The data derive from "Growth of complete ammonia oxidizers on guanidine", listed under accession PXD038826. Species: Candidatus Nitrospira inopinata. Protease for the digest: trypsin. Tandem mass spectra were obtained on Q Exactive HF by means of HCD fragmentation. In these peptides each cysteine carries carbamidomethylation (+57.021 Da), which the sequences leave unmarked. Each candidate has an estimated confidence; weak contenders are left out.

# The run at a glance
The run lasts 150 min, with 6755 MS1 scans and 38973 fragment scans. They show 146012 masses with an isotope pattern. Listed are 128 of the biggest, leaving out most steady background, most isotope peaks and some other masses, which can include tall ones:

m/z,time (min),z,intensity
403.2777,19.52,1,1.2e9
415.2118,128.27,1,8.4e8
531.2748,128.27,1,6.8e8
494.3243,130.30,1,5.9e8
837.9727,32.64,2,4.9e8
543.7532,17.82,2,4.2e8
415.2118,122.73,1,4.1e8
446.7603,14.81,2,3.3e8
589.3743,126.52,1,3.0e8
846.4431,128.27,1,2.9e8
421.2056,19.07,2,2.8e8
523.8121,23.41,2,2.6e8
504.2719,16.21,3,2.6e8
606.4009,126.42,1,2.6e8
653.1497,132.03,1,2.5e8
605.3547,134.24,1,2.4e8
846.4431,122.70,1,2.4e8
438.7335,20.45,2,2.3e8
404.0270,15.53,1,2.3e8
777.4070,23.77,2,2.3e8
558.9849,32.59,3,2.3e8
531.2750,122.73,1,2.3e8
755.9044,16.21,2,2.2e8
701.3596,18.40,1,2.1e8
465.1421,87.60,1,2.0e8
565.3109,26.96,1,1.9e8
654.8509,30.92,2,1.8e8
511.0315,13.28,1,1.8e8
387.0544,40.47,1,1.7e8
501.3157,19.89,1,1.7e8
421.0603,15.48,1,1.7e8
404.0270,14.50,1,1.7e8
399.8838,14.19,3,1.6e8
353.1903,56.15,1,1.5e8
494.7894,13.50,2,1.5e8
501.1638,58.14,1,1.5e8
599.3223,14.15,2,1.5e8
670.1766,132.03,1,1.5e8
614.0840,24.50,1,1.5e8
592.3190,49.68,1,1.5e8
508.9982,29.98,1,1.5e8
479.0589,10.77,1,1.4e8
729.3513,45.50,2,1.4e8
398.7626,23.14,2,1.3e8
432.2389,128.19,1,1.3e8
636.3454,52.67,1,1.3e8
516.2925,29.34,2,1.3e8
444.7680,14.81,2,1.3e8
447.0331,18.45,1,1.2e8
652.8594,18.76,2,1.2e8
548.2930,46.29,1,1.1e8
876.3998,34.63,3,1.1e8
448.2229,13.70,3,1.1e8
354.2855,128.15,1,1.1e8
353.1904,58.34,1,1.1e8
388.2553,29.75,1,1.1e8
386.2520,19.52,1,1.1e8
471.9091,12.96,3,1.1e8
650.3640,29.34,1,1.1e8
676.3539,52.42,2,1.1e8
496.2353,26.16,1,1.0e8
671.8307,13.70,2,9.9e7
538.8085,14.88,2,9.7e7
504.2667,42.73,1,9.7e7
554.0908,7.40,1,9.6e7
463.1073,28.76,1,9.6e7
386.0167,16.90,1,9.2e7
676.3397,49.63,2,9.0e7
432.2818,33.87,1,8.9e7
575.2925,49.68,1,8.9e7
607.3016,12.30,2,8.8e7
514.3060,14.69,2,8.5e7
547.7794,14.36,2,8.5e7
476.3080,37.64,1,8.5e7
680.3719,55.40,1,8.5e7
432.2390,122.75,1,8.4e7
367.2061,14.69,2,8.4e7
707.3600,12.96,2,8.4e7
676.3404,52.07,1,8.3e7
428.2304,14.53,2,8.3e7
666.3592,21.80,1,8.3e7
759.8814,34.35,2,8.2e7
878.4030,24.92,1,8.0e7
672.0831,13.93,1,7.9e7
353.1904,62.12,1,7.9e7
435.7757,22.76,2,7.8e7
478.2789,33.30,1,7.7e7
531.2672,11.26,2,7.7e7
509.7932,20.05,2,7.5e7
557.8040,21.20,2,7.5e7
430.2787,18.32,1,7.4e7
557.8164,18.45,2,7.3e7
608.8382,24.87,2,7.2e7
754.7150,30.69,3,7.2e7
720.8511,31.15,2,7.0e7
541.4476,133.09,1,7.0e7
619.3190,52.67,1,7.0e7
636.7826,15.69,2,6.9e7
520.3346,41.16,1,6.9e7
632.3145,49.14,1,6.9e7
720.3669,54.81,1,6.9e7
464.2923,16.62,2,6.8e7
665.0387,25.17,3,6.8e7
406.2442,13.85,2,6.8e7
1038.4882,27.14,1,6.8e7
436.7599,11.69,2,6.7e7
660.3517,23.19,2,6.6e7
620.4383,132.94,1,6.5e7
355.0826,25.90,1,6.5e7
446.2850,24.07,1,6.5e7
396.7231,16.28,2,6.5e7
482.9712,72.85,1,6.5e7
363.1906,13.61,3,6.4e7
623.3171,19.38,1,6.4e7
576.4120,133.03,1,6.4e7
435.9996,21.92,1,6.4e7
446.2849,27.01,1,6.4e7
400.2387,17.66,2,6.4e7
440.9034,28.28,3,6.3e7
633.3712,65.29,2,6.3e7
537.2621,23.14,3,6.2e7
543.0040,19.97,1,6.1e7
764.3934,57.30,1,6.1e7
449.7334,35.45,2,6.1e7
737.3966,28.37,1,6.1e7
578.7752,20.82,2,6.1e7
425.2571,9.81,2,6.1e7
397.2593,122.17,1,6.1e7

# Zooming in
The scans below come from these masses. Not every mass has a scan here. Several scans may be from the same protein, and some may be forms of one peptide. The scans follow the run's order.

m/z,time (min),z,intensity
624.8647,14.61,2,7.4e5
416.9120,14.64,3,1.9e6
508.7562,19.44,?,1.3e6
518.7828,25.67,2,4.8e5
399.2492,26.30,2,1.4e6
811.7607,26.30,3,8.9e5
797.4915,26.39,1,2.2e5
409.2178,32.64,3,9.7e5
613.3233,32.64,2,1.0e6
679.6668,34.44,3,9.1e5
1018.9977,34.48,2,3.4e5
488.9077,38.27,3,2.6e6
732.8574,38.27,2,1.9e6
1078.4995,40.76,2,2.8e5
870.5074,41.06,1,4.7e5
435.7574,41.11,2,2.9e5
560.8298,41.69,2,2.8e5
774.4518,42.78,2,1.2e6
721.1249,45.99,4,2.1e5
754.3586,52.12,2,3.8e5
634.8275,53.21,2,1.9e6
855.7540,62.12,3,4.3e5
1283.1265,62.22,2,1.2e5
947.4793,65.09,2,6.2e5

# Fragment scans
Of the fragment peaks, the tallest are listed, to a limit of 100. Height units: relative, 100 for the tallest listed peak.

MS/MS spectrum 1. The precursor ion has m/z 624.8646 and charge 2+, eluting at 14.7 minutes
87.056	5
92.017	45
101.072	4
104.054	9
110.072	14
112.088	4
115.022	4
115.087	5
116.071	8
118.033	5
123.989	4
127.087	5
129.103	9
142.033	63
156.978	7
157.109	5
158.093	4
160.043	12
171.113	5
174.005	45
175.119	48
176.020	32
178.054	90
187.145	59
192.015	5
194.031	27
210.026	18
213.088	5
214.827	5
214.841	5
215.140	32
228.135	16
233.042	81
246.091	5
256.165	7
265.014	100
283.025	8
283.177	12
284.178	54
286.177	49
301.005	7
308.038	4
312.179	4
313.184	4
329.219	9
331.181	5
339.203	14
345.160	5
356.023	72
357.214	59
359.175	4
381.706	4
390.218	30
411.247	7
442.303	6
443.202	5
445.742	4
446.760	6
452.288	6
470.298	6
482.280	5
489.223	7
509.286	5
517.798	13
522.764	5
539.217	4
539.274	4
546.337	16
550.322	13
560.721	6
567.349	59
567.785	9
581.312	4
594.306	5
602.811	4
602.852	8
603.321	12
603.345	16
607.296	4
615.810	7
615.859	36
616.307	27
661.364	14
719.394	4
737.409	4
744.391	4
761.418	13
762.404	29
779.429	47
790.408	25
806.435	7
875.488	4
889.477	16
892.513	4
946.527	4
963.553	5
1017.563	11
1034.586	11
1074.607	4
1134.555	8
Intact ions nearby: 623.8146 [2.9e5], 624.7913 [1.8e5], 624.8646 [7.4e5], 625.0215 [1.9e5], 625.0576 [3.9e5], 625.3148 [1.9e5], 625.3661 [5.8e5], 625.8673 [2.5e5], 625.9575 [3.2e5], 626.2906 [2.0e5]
Possible sequences:
#1 TIAAIPDHRVR	secure
Source protein: Caspase family p20 domain-containing protein (NITINOP_1601, A0A0S4KTG4, Candidatus Nitrospira)
Fragment ions: b4 (357.214), a2 (187.145), b6 (567.349), b3 (286.177), y1 (175.119), y6 (779.429), precursor-H2O^2 (615.859), b2 (215.140), y6^2 (390.218), y6-NH3 (762.404), immonium H (110.072), b4-H2O (339.203), y6-H2O (761.418), y4-NH3 (550.322), y9^2 (517.798), y9 (1034.586), y9-NH3 (1017.563), a4 (329.219), internal-IAA (256.165), b5-H2O (452.288), b5 (470.298), y7^2 (446.760), a5 (442.303), y8 (963.553), y9-NH3^2 (509.286), y1-H2O (157.109), y8^2 (482.280), y8-NH3 (946.527), y6-NH3^2 (381.706), immonium R-NH3 (112.088), y7-NH3 (875.488), y7 (892.513), b10 (1074.607), y1-NH3 (158.093)

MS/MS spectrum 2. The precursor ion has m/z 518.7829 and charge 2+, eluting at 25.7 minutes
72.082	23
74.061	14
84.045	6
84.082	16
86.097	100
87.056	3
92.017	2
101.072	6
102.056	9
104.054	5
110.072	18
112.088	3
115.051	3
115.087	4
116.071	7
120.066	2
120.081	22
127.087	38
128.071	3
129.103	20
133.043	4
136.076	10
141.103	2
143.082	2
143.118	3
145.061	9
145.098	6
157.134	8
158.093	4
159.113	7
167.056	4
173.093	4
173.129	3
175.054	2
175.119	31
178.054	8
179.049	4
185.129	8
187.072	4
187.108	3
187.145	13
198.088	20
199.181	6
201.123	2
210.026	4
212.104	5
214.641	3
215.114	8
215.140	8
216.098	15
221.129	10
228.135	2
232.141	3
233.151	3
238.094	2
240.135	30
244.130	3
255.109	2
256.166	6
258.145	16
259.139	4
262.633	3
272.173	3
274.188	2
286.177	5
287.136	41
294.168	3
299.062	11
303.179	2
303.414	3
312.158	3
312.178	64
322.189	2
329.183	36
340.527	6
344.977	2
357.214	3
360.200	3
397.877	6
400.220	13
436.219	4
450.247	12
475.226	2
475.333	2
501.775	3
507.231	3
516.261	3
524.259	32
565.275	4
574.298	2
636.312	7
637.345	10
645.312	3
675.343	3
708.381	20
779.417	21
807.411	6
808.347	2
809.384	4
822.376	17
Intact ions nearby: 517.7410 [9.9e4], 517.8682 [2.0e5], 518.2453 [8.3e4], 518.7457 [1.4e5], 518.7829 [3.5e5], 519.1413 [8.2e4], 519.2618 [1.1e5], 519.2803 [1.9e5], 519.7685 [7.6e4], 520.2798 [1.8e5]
Possible sequences:
#1 [Carbamyl]-TIAAIPDHR	probable
Source protein: Caspase family p20 domain-containing protein (NITINOP_1601, A0A0S4KTG4, Candidatus Nitrospira)
Fragment ions: immonium L/I (86.097), y2 (312.178), b3 (329.183), y4 (524.259), y1 (175.119), b2-H2O (240.135), y7 (779.417), y6 (708.381), immonium H (110.072), b2 (258.145), immonium T (74.061), b4 (400.220), y5 (637.345), b1 (145.061), internal-IA (185.129), internal-IA-CO (157.134), internal-IAA (256.166), y1-NH3 (158.093), internal-AA-CO (115.087), immonium R-NH3 (112.088), y4^2 (262.633), y2-H2O (294.168), y4-NH3 (507.231), internal-AA (143.082)

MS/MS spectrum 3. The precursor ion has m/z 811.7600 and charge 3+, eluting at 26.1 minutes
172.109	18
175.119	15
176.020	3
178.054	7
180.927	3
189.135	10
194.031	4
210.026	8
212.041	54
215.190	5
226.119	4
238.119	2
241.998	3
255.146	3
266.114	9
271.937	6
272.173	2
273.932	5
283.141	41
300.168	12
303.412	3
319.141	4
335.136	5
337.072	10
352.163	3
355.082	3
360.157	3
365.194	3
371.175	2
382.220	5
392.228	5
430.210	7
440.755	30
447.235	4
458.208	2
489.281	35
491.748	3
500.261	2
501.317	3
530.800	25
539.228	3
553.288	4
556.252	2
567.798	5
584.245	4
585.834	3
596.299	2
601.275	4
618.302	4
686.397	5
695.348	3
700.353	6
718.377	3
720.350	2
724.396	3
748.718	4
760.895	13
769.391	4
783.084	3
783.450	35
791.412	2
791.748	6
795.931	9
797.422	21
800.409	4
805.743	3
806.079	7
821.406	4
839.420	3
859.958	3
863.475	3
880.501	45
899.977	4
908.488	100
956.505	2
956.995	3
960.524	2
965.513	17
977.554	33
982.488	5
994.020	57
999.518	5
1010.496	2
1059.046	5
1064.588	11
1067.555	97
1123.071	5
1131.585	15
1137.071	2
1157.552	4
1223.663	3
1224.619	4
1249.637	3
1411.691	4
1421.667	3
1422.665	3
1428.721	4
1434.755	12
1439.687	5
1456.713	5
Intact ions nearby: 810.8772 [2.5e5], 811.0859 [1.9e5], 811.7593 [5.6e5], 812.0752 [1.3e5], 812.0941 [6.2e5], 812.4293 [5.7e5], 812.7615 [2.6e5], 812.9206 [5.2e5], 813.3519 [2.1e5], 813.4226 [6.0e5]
Possible sequences:
#1 K[Carbamyl]QFGNPQRPLCSPPPGQGAVVR	uncertain
#2 [Carbamyl]-KQFGNPQRPLCSPPPGQGAVVR	outside chance
Source protein: Caspase family p20 domain-containing protein (NITINOP_1601, A0A0S4KTG4, Candidatus Nitrospira)
Fragment ions for the leading candidate: y17^2 (908.488), y20^2 (1067.555), y19^2 (994.020), y9 (880.501), b2-NH3 (283.141), y10^2 (489.281), y8 (783.450), y10 (977.554), y9^2 (440.755), y18^2 (965.513), y21^2 (1131.585), y1 (175.119), y14 (1434.755), b2 (300.168), y11 (1064.588), y15^2 (795.931), b3-NH3 (430.210), precursor-NH3^3 (806.079), y21-NH3^2 (1123.071), b12 (1456.713), b8-NH3 (982.488), b12-NH3 (1439.687), b8 (999.518), y8^2 (392.228), y20-NH3^2 (1059.046), internal-PQR (382.220), y7 (686.397), b5-NH3 (601.275), y12 (1224.619), internal-PQ (226.119), b3 (447.235), internal-FGN (319.141), b5 (618.302), y17-NH3^2 (899.977), a12 (1428.721), y16^2 (859.958), b8-NH3^2 (491.748), y5 (501.317), y18-NH3^2 (956.995), y9-NH3 (863.475), y10-NH3 (960.524), a2 (272.173), internal-PLCS (458.208), internal-PLC (371.175), b8^2 (500.261), b12-NH3^2 (720.350), y18-H2O^2 (956.505)

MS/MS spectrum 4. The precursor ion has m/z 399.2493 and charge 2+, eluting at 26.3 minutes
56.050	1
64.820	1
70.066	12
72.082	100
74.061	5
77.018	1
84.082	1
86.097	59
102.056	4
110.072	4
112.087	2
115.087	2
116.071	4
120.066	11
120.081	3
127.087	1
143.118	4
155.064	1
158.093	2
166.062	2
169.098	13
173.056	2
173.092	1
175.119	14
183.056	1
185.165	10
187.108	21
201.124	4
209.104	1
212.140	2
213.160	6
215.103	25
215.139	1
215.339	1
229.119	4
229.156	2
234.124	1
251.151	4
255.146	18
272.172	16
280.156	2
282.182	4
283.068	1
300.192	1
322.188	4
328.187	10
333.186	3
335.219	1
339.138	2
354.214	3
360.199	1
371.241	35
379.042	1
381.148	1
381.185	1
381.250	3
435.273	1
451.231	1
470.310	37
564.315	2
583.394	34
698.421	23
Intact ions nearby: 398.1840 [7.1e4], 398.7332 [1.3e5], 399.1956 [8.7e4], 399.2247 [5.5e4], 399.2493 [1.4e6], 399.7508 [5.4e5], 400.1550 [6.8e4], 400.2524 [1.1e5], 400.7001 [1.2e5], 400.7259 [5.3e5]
Possible sequences:
#1 VDLVVPR	secure
Source protein: Caspase family p20 domain-containing protein (NITINOP_1601, A0A0S4KTG4, Candidatus Nitrospira)
Fragment ions: immonium V (72.082), immonium L/I (86.097), y4 (470.310), y3 (371.241), y5 (583.394), b2 (215.103), y6 (698.421), a2 (187.108), y2-NH3 (255.146), y2 (272.172), y1 (175.119), immonium P (70.066), internal-LV-CO (185.165), b3 (328.187), internal-LV (213.160), internal-DL-CO (201.124), internal-DL (229.119), y3-NH3 (354.214), immonium R-NH3 (112.087), y1-NH3 (158.093), a3 (300.192)

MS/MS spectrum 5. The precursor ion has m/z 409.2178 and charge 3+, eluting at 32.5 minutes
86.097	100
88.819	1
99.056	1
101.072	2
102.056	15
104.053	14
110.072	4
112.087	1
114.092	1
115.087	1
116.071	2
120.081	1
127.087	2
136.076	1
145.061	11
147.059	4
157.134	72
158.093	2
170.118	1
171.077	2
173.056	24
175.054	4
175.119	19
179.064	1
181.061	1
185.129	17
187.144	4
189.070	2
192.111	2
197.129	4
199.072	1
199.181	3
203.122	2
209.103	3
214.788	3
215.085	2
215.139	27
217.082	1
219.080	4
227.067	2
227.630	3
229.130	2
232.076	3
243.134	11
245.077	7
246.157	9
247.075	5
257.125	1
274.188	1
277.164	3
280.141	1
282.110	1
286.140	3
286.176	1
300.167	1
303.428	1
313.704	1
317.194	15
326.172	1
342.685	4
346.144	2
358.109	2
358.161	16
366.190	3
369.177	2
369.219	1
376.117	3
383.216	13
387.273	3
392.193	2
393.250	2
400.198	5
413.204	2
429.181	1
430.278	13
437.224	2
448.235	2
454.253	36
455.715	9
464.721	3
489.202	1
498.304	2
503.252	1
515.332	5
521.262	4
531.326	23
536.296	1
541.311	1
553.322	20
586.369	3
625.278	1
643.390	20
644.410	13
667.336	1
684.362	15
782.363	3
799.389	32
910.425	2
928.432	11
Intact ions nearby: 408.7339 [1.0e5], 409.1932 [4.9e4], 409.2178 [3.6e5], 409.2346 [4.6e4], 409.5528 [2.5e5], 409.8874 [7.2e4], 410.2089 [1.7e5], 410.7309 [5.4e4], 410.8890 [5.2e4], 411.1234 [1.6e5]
Possible sequences:
#1 AILEDMVAHAR	secure
Source protein: MPN domain-containing protein (NITINOP_3047, A0A0S4KUC3, Candidatus Nitrospira)
Fragment ions: immonium L/I (86.097), a2 (157.134), y4 (454.253), y7 (799.389), internal-LE-CO (215.139), y5 (553.322), y1 (175.119), b2 (185.129), internal-LED (358.161), y6 (684.362), immonium E (102.056), immonium M (104.053), y3 (383.216), internal-LE (243.134), y8 (928.432), y2 (246.157), y8-H2O^2 (455.715), internal-ED (245.077), y7^2 (400.198), internal-DM (247.075), immonium H (110.072), internal-DM-CO (219.080), y6^2 (342.685), y9^2 (521.262), y5^2 (277.164), y8^2 (464.721), y3-NH3 (366.190), y4^2 (227.630), internal-EDM (376.117), internal-AH (209.103), y7-NH3 (782.363), internal-EDM-H2O (358.109), y3^2 (192.111), internal-ED-H2O (227.067), y1-NH3 (158.093), y4-NH3 (437.224), internal-DMV (346.144), y2-NH3 (229.130), y8-H2O (910.425), immonium R-NH3 (112.087), y6-NH3 (667.336), y5-NH3 (536.296), internal-LEDM (489.202), internal-ED-CO (217.082), internal-AHA (280.141)

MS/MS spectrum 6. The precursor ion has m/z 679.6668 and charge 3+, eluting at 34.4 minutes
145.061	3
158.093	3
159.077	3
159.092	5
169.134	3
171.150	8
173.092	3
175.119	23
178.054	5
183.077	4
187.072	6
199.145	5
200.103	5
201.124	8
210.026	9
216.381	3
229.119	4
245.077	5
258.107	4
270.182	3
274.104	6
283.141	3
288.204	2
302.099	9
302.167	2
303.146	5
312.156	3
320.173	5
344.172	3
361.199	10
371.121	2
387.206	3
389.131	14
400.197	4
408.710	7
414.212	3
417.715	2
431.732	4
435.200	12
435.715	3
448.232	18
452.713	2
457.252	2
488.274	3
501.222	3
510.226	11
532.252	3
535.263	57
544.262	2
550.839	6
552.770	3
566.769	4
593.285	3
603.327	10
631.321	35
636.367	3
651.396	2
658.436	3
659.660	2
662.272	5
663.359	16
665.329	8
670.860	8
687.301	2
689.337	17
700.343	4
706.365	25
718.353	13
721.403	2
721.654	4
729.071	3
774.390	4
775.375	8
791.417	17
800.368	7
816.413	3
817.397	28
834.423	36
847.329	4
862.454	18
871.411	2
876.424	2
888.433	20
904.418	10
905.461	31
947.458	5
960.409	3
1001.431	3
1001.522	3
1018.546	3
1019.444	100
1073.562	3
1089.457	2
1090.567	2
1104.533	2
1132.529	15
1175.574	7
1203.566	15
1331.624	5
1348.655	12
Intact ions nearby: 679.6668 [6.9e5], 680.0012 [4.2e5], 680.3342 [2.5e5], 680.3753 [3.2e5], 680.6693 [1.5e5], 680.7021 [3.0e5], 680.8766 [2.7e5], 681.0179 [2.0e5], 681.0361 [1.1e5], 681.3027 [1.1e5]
Possible sequences:
#1 YRDPVSGEDLAQK[Carbamyl]SSWR	probable
Source protein: Plastocyanin-like domain-containing protein (NITINOP_0728, A0A0S4KMV8, Candidatus Nitrospira)
Fragment ions: b9 (1019.444), y4 (535.263), y6 (834.423), b5 (631.321), y7 (905.461), y6-NH3 (817.397), y5 (706.365), y1 (175.119), y7-NH3 (888.433), y3 (448.232), y5-NH3 (689.337), b11 (1203.566), b10 (1132.529), internal-SGED (389.131), b6 (718.353), b3 (435.200), b9^2 (510.226), b8 (904.418), y2 (361.199), a5 (603.327), internal-GED (302.099), b7 (775.375), internal-DL-CO (201.124), a11 (1175.574), y6-H2O^2 (408.710), internal-SGE (274.104), internal-GE (187.072), internal-AQ (200.103), internal-ED (245.077), b2-NH3 (303.146), immonium W (159.092), b2 (320.173), b12 (1331.624), b6-H2O (700.343), b10^2 (566.769), internal-DL (229.119), b11-H2O^2 (593.285), y6-H2O (816.413), internal-DPV (312.156), y2-NH3 (344.172), b4 (532.252), b9-H2O (1001.431), b9-H2O^2 (501.222), internal-GE-CO (159.077), y1-NH3 (158.093), y8 (1018.546), y8-NH3 (1001.522), internal-SG (145.061), a8 (876.424), y6^2 (417.715), b8^2 (452.713), a10 (1104.533)

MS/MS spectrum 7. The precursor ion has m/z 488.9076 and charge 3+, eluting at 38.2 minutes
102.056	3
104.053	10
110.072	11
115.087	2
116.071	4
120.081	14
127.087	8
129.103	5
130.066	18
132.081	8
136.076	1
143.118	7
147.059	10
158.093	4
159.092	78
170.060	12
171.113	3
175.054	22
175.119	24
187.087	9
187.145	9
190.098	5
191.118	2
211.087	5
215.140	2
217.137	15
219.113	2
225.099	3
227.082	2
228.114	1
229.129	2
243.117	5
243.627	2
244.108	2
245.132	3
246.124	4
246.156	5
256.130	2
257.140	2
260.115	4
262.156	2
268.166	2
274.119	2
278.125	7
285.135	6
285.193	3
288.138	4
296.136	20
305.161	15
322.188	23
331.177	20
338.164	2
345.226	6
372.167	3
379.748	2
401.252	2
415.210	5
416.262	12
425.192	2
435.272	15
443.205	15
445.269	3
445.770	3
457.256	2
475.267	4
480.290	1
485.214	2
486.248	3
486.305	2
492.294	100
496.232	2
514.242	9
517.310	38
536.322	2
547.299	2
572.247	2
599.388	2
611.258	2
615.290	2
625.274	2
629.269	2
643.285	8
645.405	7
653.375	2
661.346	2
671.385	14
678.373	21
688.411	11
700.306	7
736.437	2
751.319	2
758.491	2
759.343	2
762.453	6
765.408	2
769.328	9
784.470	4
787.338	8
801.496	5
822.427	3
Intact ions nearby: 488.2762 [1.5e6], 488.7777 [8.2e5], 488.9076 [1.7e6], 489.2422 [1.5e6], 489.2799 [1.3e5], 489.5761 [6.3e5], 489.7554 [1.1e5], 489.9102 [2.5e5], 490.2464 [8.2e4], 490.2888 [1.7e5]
Possible sequences:
#1 ASHFAEGSWGIFR	secure
Source protein: Plastocyanin-like domain-containing protein (NITINOP_0728, A0A0S4KMV8, Candidatus Nitrospira)
Fragment ions: y4 (492.294), immonium W (159.092), y1 (175.119), y2 (322.188), y5 (678.373), b3 (296.136), y5-NH3^2 (331.177), y3 (435.272), y2-NH3 (305.161), b4 (443.205), immonium F (120.081), immonium H (110.072), b5 (514.242), b8-H2O (769.328), b8 (787.338), b6 (643.285), b3-H2O (278.125), internal-GI-CO (143.118), b7 (700.306), internal-HF (285.135), a4 (415.210), y1-NH3 (158.093), y4-NH3 (475.267), internal-SW-CO (246.124), internal-SH (225.099), internal-GI (171.113), internal-SHF (372.167), immonium E (102.056), y7 (822.427), a5 (486.248), a8 (759.343), internal-HF-CO (257.140), internal-HFAE (485.214), internal-WG (244.108), internal-SW (274.119), y6 (765.408), b5-H2O (496.232), b6-H2O (625.274), b4-H2O (425.192), internal-FA (219.113), internal-FA-CO (191.118), a6 (615.290), y5-NH3 (661.346)

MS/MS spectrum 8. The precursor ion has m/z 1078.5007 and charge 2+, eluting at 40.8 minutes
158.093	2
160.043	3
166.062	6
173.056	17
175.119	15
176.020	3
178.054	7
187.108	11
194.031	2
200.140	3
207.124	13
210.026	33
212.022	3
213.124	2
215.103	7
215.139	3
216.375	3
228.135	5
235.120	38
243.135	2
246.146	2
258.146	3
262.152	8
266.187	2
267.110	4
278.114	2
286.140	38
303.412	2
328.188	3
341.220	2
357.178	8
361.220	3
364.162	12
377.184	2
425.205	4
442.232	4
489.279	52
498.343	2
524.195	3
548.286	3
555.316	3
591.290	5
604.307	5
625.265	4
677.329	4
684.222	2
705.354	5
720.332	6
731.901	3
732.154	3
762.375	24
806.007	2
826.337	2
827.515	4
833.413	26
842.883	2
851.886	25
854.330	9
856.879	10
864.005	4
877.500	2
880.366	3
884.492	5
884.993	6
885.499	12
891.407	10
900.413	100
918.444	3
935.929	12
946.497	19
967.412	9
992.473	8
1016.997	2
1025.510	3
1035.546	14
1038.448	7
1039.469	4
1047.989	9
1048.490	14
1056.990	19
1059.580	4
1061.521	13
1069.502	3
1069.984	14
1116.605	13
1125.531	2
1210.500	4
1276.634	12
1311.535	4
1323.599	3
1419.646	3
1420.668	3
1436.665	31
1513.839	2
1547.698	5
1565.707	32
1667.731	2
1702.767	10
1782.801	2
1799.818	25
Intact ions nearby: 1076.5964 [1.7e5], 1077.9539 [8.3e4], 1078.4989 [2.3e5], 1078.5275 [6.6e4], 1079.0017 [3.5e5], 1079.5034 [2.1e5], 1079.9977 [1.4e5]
Possible sequences:
#1 [Carbamyl]-ELAPHECCGLLAGTDGAVSR	probable
Source protein: MPN domain-containing protein (NITINOP_3047, A0A0S4KUC3, Candidatus Nitrospira)
Fragment ions: y17^2 (900.413), y5 (489.279), b2 (286.140), internal-PH (235.120), y15 (1565.707), y14 (1436.665), y9 (833.413), y17 (1799.818), y16^2 (851.886), y8 (762.375), y10 (946.497), b1 (173.056), y1 (175.119), precursor-NH3^2 (1069.984), y12 (1116.605), internal-PH-CO (207.124), y13 (1276.634), y18^2 (935.929), internal-PHE (364.162), internal-VS (187.108), y17-H2O^2 (891.407), y16 (1702.767), b3 (357.178), y19^2 (992.473), y2 (262.152), b6 (720.332), b5 (591.290), y6 (604.307), y7 (705.354), internal-GAV (228.135), y15-H2O (1547.698), internal-HE (267.110), y11 (1059.580), b10 (1210.500), a2 (258.146), internal-PHEC (524.195), b7 (880.366), y3 (361.220), precursor-H2O^2 (1069.502), y14-NH3 (1419.646), internal-PHECC (684.222), b15 (1667.731), y16-H2O^2 (842.883), y1-NH3 (158.093), y17-NH3 (1782.801)

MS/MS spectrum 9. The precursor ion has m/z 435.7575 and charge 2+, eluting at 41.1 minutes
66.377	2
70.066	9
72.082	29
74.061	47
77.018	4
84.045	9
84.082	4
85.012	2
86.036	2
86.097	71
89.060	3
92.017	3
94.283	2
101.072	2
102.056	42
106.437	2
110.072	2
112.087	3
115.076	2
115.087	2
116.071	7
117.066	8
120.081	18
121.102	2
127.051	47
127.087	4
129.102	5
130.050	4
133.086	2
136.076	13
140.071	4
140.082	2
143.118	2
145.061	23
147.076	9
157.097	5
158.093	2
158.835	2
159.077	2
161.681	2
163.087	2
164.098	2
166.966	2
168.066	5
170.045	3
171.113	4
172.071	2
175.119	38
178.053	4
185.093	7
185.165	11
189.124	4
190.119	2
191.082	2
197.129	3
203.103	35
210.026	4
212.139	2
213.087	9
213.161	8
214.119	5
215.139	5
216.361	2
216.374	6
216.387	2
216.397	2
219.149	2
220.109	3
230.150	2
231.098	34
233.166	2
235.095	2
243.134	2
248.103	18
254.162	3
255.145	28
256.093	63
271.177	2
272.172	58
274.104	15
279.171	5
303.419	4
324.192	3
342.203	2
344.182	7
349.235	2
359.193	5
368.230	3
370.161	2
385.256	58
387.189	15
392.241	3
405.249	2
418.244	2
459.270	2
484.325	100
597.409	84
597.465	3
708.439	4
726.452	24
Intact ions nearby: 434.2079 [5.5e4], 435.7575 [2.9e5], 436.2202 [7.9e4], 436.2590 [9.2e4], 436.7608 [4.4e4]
Possible sequences:
#1 [Carbamyl]-TELVIPR	probable
Source protein: MPN domain-containing protein (NITINOP_3047, A0A0S4KUC3, Candidatus Nitrospira)
Fragment ions: y4 (484.325), y5 (597.409), immonium L/I (86.097), b2-H2O (256.093), y3 (385.256), y2 (272.172), immonium T (74.061), immonium E (102.056), y1 (175.119), immonium V (72.082), y2-NH3 (255.145), y6 (726.452), b1 (145.061), b2 (274.104), b3 (387.189), internal-LV-CO (185.165), immonium P (70.066), immonium E-H2O (84.045), a1 (117.066), internal-LV (213.161), internal-EL-CO (215.139), a3 (359.193), y6-H2O (708.439), immonium R-NH3 (112.087), y3-NH3 (368.230), internal-ELV-H2O (324.192), y2-H2O (254.162), y1-NH3 (158.093), internal-ELV (342.203), internal-EL (243.134)

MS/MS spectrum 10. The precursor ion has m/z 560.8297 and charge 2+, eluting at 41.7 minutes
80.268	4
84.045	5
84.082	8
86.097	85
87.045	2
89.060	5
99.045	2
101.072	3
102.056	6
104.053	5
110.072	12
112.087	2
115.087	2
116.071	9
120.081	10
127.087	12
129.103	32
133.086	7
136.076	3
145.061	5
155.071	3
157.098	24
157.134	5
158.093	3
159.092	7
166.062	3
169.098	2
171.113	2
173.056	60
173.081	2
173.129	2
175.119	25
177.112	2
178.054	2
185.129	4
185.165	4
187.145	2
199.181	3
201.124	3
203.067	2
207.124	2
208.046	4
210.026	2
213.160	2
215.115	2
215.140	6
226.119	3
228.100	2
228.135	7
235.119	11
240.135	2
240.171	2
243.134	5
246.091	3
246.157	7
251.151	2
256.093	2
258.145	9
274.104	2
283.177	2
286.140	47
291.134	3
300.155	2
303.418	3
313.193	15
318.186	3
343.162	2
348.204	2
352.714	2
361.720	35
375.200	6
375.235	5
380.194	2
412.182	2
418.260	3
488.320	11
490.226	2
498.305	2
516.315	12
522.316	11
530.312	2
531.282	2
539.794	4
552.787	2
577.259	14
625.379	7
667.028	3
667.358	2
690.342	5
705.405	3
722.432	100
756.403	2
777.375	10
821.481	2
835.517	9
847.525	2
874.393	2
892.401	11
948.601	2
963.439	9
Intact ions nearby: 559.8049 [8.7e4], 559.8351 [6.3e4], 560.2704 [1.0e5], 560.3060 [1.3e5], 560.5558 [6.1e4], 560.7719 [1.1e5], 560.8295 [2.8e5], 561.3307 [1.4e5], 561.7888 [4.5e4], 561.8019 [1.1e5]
Possible sequences:
#1 [Carbamyl]-EIIPHLTVR	probable
Source protein: Urea ABC transporter, ATP-binding protein UrtE (urtE, A0A0S4KYH7, Candidatus Nitrospira)
Fragment ions: y6 (722.432), immonium L/I (86.097), b1 (173.056), b2 (286.140), y6^2 (361.720), y1 (175.119), y5^2 (313.193), immonium H (110.072), y4 (488.320), internal-PH (235.119), y7 (835.517), a2 (258.145), y5 (625.379), immonium E (102.056), internal-LT (215.140), immonium E-H2O (84.045), a1 (145.061), y3 (375.235), y1-NH3 (158.093), y6-NH3 (705.405), internal-TV (201.124), y7^2 (418.260), internal-LT-CO (187.145), internal-IPH (348.204), internal-HL (251.151), y8 (948.601), internal-TV-CO (173.129), internal-PH-CO (207.124), immonium R-NH3 (112.087), y6-H2O^2 (352.714)

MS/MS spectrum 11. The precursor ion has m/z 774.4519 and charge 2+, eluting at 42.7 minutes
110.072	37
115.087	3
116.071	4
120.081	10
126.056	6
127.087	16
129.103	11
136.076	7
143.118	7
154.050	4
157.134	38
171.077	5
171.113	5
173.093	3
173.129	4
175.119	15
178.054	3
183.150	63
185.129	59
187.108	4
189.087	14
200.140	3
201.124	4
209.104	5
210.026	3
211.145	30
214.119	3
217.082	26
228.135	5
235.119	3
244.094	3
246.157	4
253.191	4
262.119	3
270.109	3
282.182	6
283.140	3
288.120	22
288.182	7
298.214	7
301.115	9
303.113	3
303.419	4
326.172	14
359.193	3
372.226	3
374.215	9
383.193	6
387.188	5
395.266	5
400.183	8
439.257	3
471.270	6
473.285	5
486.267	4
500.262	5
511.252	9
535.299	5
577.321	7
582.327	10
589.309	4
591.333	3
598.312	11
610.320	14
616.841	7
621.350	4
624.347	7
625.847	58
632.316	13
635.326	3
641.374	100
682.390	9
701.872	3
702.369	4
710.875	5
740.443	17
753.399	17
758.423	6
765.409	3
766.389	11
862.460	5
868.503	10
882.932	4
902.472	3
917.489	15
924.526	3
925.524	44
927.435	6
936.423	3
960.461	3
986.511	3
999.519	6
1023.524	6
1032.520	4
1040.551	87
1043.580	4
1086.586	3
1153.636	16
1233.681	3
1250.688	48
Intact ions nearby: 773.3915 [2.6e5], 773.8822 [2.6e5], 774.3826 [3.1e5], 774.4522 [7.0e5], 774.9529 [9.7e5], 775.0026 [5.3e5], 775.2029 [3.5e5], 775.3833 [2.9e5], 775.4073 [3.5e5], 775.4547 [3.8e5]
Possible sequences:
#1 AILPLDGQVPAVQRA	secure
Source protein: Plastocyanin-like domain-containing protein (NITINOP_0728, A0A0S4KMV8, Candidatus Nitrospira)
Fragment ions: y6 (641.374), y10 (1040.551), internal-LP-CO (183.150), b2 (185.129), y12^2 (625.847), y12 (1250.688), y9 (925.524), a2 (157.134), internal-LP (211.145), y7 (740.443), y11 (1153.636), internal-PLDGQV (610.320), internal-PLD (326.172), y8 (868.503), internal-DGQ (301.115), y3 (374.215), internal-PLDGQ (511.252), y13^2 (682.390), internal-DGQV (400.183), y6-NH3 (624.347), b3 (298.214), y11^2 (577.321), internal-AV-CO (143.118), y12-H2O^2 (616.841), y10-NH3 (1023.524), internal-PLDG (383.193), internal-AV (171.113), b4 (395.266), internal-QV (228.135), y4 (473.285), y2 (246.157), internal-LPLD (439.257), internal-QV-CO (200.140)

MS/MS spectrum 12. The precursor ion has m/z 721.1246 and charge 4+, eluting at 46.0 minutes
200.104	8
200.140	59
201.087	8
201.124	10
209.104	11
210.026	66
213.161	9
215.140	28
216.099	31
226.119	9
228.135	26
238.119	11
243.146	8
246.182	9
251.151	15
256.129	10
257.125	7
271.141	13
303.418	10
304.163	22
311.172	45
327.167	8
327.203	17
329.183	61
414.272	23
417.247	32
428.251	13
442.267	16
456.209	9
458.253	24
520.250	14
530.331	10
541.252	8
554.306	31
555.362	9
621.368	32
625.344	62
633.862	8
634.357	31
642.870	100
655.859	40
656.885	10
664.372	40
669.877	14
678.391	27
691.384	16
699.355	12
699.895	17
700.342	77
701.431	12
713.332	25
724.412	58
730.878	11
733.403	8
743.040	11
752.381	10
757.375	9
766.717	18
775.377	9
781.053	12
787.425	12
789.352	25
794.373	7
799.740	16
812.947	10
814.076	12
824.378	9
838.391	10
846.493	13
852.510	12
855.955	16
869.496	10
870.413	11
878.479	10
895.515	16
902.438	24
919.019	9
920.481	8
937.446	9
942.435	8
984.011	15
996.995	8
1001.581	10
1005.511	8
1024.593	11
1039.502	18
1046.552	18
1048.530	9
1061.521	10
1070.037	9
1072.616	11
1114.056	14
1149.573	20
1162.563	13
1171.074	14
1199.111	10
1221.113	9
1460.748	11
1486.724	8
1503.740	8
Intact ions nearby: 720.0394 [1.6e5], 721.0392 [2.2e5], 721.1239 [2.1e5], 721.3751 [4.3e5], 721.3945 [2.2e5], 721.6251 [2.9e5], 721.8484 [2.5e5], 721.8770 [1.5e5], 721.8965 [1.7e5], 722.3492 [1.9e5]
Possible sequences: none found

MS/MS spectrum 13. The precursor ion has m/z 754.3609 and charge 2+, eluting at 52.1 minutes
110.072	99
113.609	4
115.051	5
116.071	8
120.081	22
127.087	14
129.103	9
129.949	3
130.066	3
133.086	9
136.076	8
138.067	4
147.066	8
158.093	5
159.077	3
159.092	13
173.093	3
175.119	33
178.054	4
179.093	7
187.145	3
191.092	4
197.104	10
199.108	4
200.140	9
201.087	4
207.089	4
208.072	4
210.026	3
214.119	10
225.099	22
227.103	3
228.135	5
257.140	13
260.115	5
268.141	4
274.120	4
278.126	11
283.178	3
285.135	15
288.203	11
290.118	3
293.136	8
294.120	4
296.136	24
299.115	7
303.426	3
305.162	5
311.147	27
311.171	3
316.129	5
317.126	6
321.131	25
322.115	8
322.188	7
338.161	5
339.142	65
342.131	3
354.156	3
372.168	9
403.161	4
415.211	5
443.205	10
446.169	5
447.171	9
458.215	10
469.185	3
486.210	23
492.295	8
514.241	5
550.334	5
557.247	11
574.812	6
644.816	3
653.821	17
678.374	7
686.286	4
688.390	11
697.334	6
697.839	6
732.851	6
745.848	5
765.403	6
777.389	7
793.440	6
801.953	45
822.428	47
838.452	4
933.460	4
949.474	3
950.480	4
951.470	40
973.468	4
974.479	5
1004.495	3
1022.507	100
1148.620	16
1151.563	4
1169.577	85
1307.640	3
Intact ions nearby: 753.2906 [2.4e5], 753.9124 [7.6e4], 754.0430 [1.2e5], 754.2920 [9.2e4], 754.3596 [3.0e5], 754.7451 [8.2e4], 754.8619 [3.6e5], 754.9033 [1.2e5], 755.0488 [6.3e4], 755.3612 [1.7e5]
Compared with scan 7, this peptide measures about 43.01 Da heavier. Recurring here: scan 7's y1, y2, y4, y5, y6 and y7. Moved by the same mass: that scan's b3 to 339.142, b4 to 486.210, b5 to 557.247, b6 to 686.286.
Possible sequences:
#1 [Carbamyl]-ASHFAEGSWGIFR	probable
Source protein: Plastocyanin-like domain-containing protein (NITINOP_0728, A0A0S4KMV8, Candidatus Nitrospira)
Fragment ions: y9 (1022.507), immonium H (110.072), y10 (1169.577), b3 (339.142), y7 (822.428), y8 (951.470), y1 (175.119), a3 (311.147), b3-H2O (321.131), b4 (486.210), internal-SH (225.099), immonium F (120.081), y11^2 (653.821), internal-HF (285.135), internal-HF-CO (257.140), immonium W (159.092), b5 (557.247), a4 (458.215), internal-SH-CO (197.104), internal-SHFA (443.205), internal-SHF (372.168), y4 (492.295), y5 (678.374), y2 (322.188), y12^2 isotope (697.839), y12^2 (697.334), y6 (765.403), y2-NH3 (305.162), b1 (115.051), y1-NH3 (158.093), precursor-NH3^2 (745.848), b6 (686.286), internal-SH-H2O (207.089), internal-SW (274.120), internal-AE (201.087), y8-H2O (933.460), y10-H2O (1151.563), y9-H2O (1004.495), internal-AE-CO (173.093), y11-H2O^2 (644.816), internal-SHF-H2O (354.156)

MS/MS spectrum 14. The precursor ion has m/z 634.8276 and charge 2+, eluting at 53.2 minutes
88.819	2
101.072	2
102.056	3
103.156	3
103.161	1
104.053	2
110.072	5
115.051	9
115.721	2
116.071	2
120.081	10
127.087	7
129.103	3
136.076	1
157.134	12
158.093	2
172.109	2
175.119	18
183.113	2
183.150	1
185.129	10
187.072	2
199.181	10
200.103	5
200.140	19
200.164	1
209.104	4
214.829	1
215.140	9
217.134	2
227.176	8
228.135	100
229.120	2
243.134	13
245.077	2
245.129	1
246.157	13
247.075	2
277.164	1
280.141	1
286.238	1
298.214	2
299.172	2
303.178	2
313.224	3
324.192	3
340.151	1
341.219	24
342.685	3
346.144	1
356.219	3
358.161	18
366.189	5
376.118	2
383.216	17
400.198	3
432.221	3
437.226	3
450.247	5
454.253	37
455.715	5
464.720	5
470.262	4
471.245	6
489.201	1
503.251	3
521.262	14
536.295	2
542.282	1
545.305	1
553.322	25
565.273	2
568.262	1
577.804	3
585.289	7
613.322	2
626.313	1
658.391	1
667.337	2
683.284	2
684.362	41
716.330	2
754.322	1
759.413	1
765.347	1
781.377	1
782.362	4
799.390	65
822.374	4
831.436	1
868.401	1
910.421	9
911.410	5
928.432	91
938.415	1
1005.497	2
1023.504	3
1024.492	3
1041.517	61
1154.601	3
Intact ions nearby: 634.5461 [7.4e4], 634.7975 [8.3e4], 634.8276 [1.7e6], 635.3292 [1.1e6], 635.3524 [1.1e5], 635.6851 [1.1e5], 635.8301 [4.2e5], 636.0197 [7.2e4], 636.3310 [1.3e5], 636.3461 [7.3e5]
Compared with scan 5, this peptide measures about 43.01 Da heavier. The peaks in common include scan 5's y5^2, y6, y6^2, y7, y7^2, y8, y8^2 and y9^2. Moved by the same mass: that scan's b2 to 228.135.
Possible sequences:
#1 [Carbamyl]-AILEDMVAHAR	probable
Source protein: MPN domain-containing protein (NITINOP_3047, A0A0S4KUC3, Candidatus Nitrospira)
Fragment ions: b2 (228.135), y8 (928.432), y7 (799.390), y9 (1041.517), y6 (684.362), y4 (454.253), y5 (553.322), b3 (341.219), a2 (200.140), y1 (175.119), internal-LED (358.161), y3 (383.216), y9^2 (521.262), internal-LE (243.134), y2 (246.157), internal-IL-CO (199.181), b1 (115.051), y8-H2O (910.421), internal-LE-CO (215.140), internal-IL (227.176), b5 (585.289), internal-ILED (471.245), y8-H2O^2 (455.715), y3-NH3 (366.189), immonium H (110.072), y8-NH3 (911.410), y8^2 (464.720), internal-AH (209.104), y7-NH3 (782.362), b4 (470.262), y9-NH3 (1024.492), y7^2 (400.198), a3 (313.224), y10^2 (577.804), internal-ILE (356.219), y10 (1154.601), immonium E (102.056), b9 (1023.504), y6^2 (342.685), b9-H2O^2 (503.251), y4-NH3 (437.226), internal-ED (245.077), y6-NH3 (667.337), y1-NH3 (158.093), b6 (716.330), internal-EDM (376.118), internal-DM (247.075), immonium M (104.053), y5-NH3 (536.295), internal-LEDM (489.201), y5^2 (277.164), internal-LED-H2O (340.151), internal-DMV (346.144), internal-AHA (280.141), precursor-NH3^2 (626.313), y7-H2O (781.377)

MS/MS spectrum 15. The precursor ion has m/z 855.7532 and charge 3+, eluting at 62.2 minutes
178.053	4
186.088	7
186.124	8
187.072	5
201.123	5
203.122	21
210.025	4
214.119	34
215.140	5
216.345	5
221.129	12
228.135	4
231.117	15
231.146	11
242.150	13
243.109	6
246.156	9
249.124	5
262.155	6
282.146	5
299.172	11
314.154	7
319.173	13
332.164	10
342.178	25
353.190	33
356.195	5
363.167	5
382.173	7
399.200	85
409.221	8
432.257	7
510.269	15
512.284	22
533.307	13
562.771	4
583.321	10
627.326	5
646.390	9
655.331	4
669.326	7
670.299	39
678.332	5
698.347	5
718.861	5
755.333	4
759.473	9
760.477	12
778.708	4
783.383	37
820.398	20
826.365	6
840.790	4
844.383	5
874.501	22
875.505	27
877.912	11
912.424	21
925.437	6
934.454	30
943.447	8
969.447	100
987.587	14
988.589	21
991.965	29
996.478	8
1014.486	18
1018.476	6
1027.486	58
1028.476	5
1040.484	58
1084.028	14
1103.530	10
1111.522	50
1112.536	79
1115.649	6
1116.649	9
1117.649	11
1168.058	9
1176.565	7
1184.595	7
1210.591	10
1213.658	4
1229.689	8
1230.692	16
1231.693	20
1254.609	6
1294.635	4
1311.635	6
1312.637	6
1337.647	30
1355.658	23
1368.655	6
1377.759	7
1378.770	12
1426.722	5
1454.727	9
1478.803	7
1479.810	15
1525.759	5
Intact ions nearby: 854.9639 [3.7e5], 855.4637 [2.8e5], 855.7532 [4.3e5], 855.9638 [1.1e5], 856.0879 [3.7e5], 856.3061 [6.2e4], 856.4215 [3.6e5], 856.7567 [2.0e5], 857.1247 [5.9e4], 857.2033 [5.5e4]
Possible sequences:
#1 [Carbamyl]-GLQGLADIDRDGTVAAGELCTYAR	probable
Source protein: Caspase family p20 domain-containing protein (NITINOP_1601, A0A0S4KTG4, Candidatus Nitrospira)
Fragment ions: y8 (969.447), b4 (399.200), y21^2 (1112.536), y19^2 (1027.486), y9 (1040.484), y10 (1111.522), y5 (670.299), y6 (783.383), b2 (214.119), y17^2 (934.454), b13-H2O (1337.647), y18^2 (991.965), b3 (342.178), b13 (1355.658), b5 (512.284), y7 (912.424), y15^2 (820.398), y4 (510.269), y20^2 (1084.028), internal-LQ (242.150), y16^2 (877.912), internal-LQG (299.172), y11 (1210.591), y21-H2O^2 (1103.530), b6 (583.321), b14 (1454.727), y22-NH3^2 (1168.058), y2 (246.156), y3 (409.221), a2 (186.124), b13-H2O^2 (669.326), internal-QG (186.088), y22^2 (1176.565), b4-NH3 (382.173), y13 (1368.655), y19-H2O^2 (1018.476), y12 isotope (1312.637), y12 (1311.635), b12 (1254.609), internal-TV (201.123), internal-AD (187.072), b15 (1525.759), b14-H2O^2 (718.861), a14 (1426.722), b7 (698.347), b13^2 (678.332)

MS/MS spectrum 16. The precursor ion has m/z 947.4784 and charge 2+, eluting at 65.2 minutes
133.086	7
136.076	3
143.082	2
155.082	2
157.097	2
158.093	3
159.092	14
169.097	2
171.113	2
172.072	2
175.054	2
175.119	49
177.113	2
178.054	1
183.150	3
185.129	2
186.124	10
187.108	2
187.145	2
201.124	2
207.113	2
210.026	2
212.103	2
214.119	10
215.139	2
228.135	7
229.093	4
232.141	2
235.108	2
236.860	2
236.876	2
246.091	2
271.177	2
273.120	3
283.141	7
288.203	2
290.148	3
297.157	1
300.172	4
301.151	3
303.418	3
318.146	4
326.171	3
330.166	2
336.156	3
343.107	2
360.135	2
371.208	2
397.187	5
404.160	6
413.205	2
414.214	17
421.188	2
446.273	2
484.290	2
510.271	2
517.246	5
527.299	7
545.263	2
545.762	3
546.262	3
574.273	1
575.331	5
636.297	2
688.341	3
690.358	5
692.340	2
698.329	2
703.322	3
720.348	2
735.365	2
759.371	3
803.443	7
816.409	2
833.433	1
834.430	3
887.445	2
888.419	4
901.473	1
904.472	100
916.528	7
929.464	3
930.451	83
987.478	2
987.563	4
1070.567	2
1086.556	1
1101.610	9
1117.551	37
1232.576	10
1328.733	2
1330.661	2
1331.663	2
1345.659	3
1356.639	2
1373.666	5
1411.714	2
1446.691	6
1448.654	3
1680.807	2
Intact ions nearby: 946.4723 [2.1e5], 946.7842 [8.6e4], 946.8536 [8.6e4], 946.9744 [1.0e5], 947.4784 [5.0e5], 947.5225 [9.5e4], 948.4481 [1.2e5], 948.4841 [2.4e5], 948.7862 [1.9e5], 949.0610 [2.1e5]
Possible sequences:
#1 NVSFTIDPGEVVCLMGR	probable
Source protein: Urea ABC transporter, ATP-binding protein UrtE (urtE, A0A0S4KYH7, Candidatus Nitrospira)
Fragment ions: y1 (175.119), y10 (1117.551), y11 (1232.576), a2 (186.124), b2 (214.119), b3-H2O (283.141), internal-SFT-H2O (318.146), b7-H2O (759.371), y7 (834.430), internal-SFT (336.156), y1-NH3 (158.093), internal-IDP (326.171), b3 (301.151), y12 (1345.659), y5 (636.297), internal-TID (330.166), y6 (735.365), y15 (1680.807), y2 (232.141)

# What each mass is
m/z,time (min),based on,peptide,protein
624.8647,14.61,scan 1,TIAAIPDHRVR,Caspase family p20 domain-containing protein (A0A0S4KTG4)
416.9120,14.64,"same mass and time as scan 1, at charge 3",TIAAIPDHRVR,Caspase family p20 domain-containing protein (A0A0S4KTG4)
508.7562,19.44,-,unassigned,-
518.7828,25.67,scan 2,[Carbamyl]-TIAAIPDHR,Caspase family p20 domain-containing protein (A0A0S4KTG4)
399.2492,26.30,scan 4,VDLVVPR,Caspase family p20 domain-containing protein (A0A0S4KTG4)
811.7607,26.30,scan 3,K[Carbamyl]QFGNPQRPLCSPPPGQGAVVR (site uncertain),Caspase family p20 domain-containing protein (A0A0S4KTG4)
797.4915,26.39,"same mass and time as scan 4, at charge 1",VDLVVPR,Caspase family p20 domain-containing protein (A0A0S4KTG4)
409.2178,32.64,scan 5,AILEDMVAHAR,MPN domain-containing protein (A0A0S4KUC3)
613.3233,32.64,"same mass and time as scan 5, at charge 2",AILEDMVAHAR,MPN domain-containing protein (A0A0S4KUC3)
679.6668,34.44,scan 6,YRDPVSGEDLAQK[Carbamyl]SSWR,Plastocyanin-like domain-containing protein (A0A0S4KMV8)
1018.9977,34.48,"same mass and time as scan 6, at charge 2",YRDPVSGEDLAQK[Carbamyl]SSWR,Plastocyanin-like domain-containing protein (A0A0S4KMV8)
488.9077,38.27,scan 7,ASHFAEGSWGIFR,Plastocyanin-like domain-containing protein (A0A0S4KMV8)
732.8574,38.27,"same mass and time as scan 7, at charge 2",ASHFAEGSWGIFR,Plastocyanin-like domain-containing protein (A0A0S4KMV8)
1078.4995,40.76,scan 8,[Carbamyl]-ELAPHECCGLLAGTDGAVSR,MPN domain-containing protein (A0A0S4KUC3)
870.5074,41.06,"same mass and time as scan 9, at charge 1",[Carbamyl]-TELVIPR,MPN domain-containing protein (A0A0S4KUC3)
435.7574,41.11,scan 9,[Carbamyl]-TELVIPR,MPN domain-containing protein (A0A0S4KUC3)
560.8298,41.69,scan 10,[Carbamyl]-EIIPHLTVR,urtE
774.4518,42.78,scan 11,AILPLDGQVPAVQRA,Plastocyanin-like domain-containing protein (A0A0S4KMV8)
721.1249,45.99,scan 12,unassigned,-
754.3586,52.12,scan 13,[Carbamyl]-ASHFAEGSWGIFR,Plastocyanin-like domain-containing protein (A0A0S4KMV8)
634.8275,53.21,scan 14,[Carbamyl]-AILEDMVAHAR,MPN domain-containing protein (A0A0S4KUC3)
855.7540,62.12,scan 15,[Carbamyl]-GLQGLADIDRDGTVAAGELCTYAR,Caspase family p20 domain-containing protein (A0A0S4KTG4)
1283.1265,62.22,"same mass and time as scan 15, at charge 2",[Carbamyl]-GLQGLADIDRDGTVAAGELCTYAR,Caspase family p20 domain-containing protein (A0A0S4KTG4)
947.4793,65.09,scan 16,NVSFTIDPGEVVCLMGR,urtE

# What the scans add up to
- Scans 1, 2, 3, 4 and 15: 5 peptides of Caspase family p20 domain-containing protein (NITINOP_1601, A0A0S4KTG4, Candidatus Nitrospira). These scans cover residues 64-70, 375-385, 530-553 and 562-583 of its 622 residues.
- Scans 5, 8, 9 and 14: 3 peptides of MPN domain-containing protein (NITINOP_3047, A0A0S4KUC3, Candidatus Nitrospira). These scans cover residues 2-39 of its 169 residues.
- Scans 6, 7, 11 and 13: 3 peptides of Plastocyanin-like domain-containing protein (NITINOP_0728, A0A0S4KMV8, Candidatus Nitrospira). These scans cover residues 1155-1167, 1359-1375 and 1557-1571 of its 1587 residues.
- Scans 10 and 16: 2 peptides of Urea ABC transporter, ATP-binding protein UrtE (urtE, A0A0S4KYH7, Candidatus Nitrospira). These scans cover residues 20-36 and 87-95 of its 237 residues.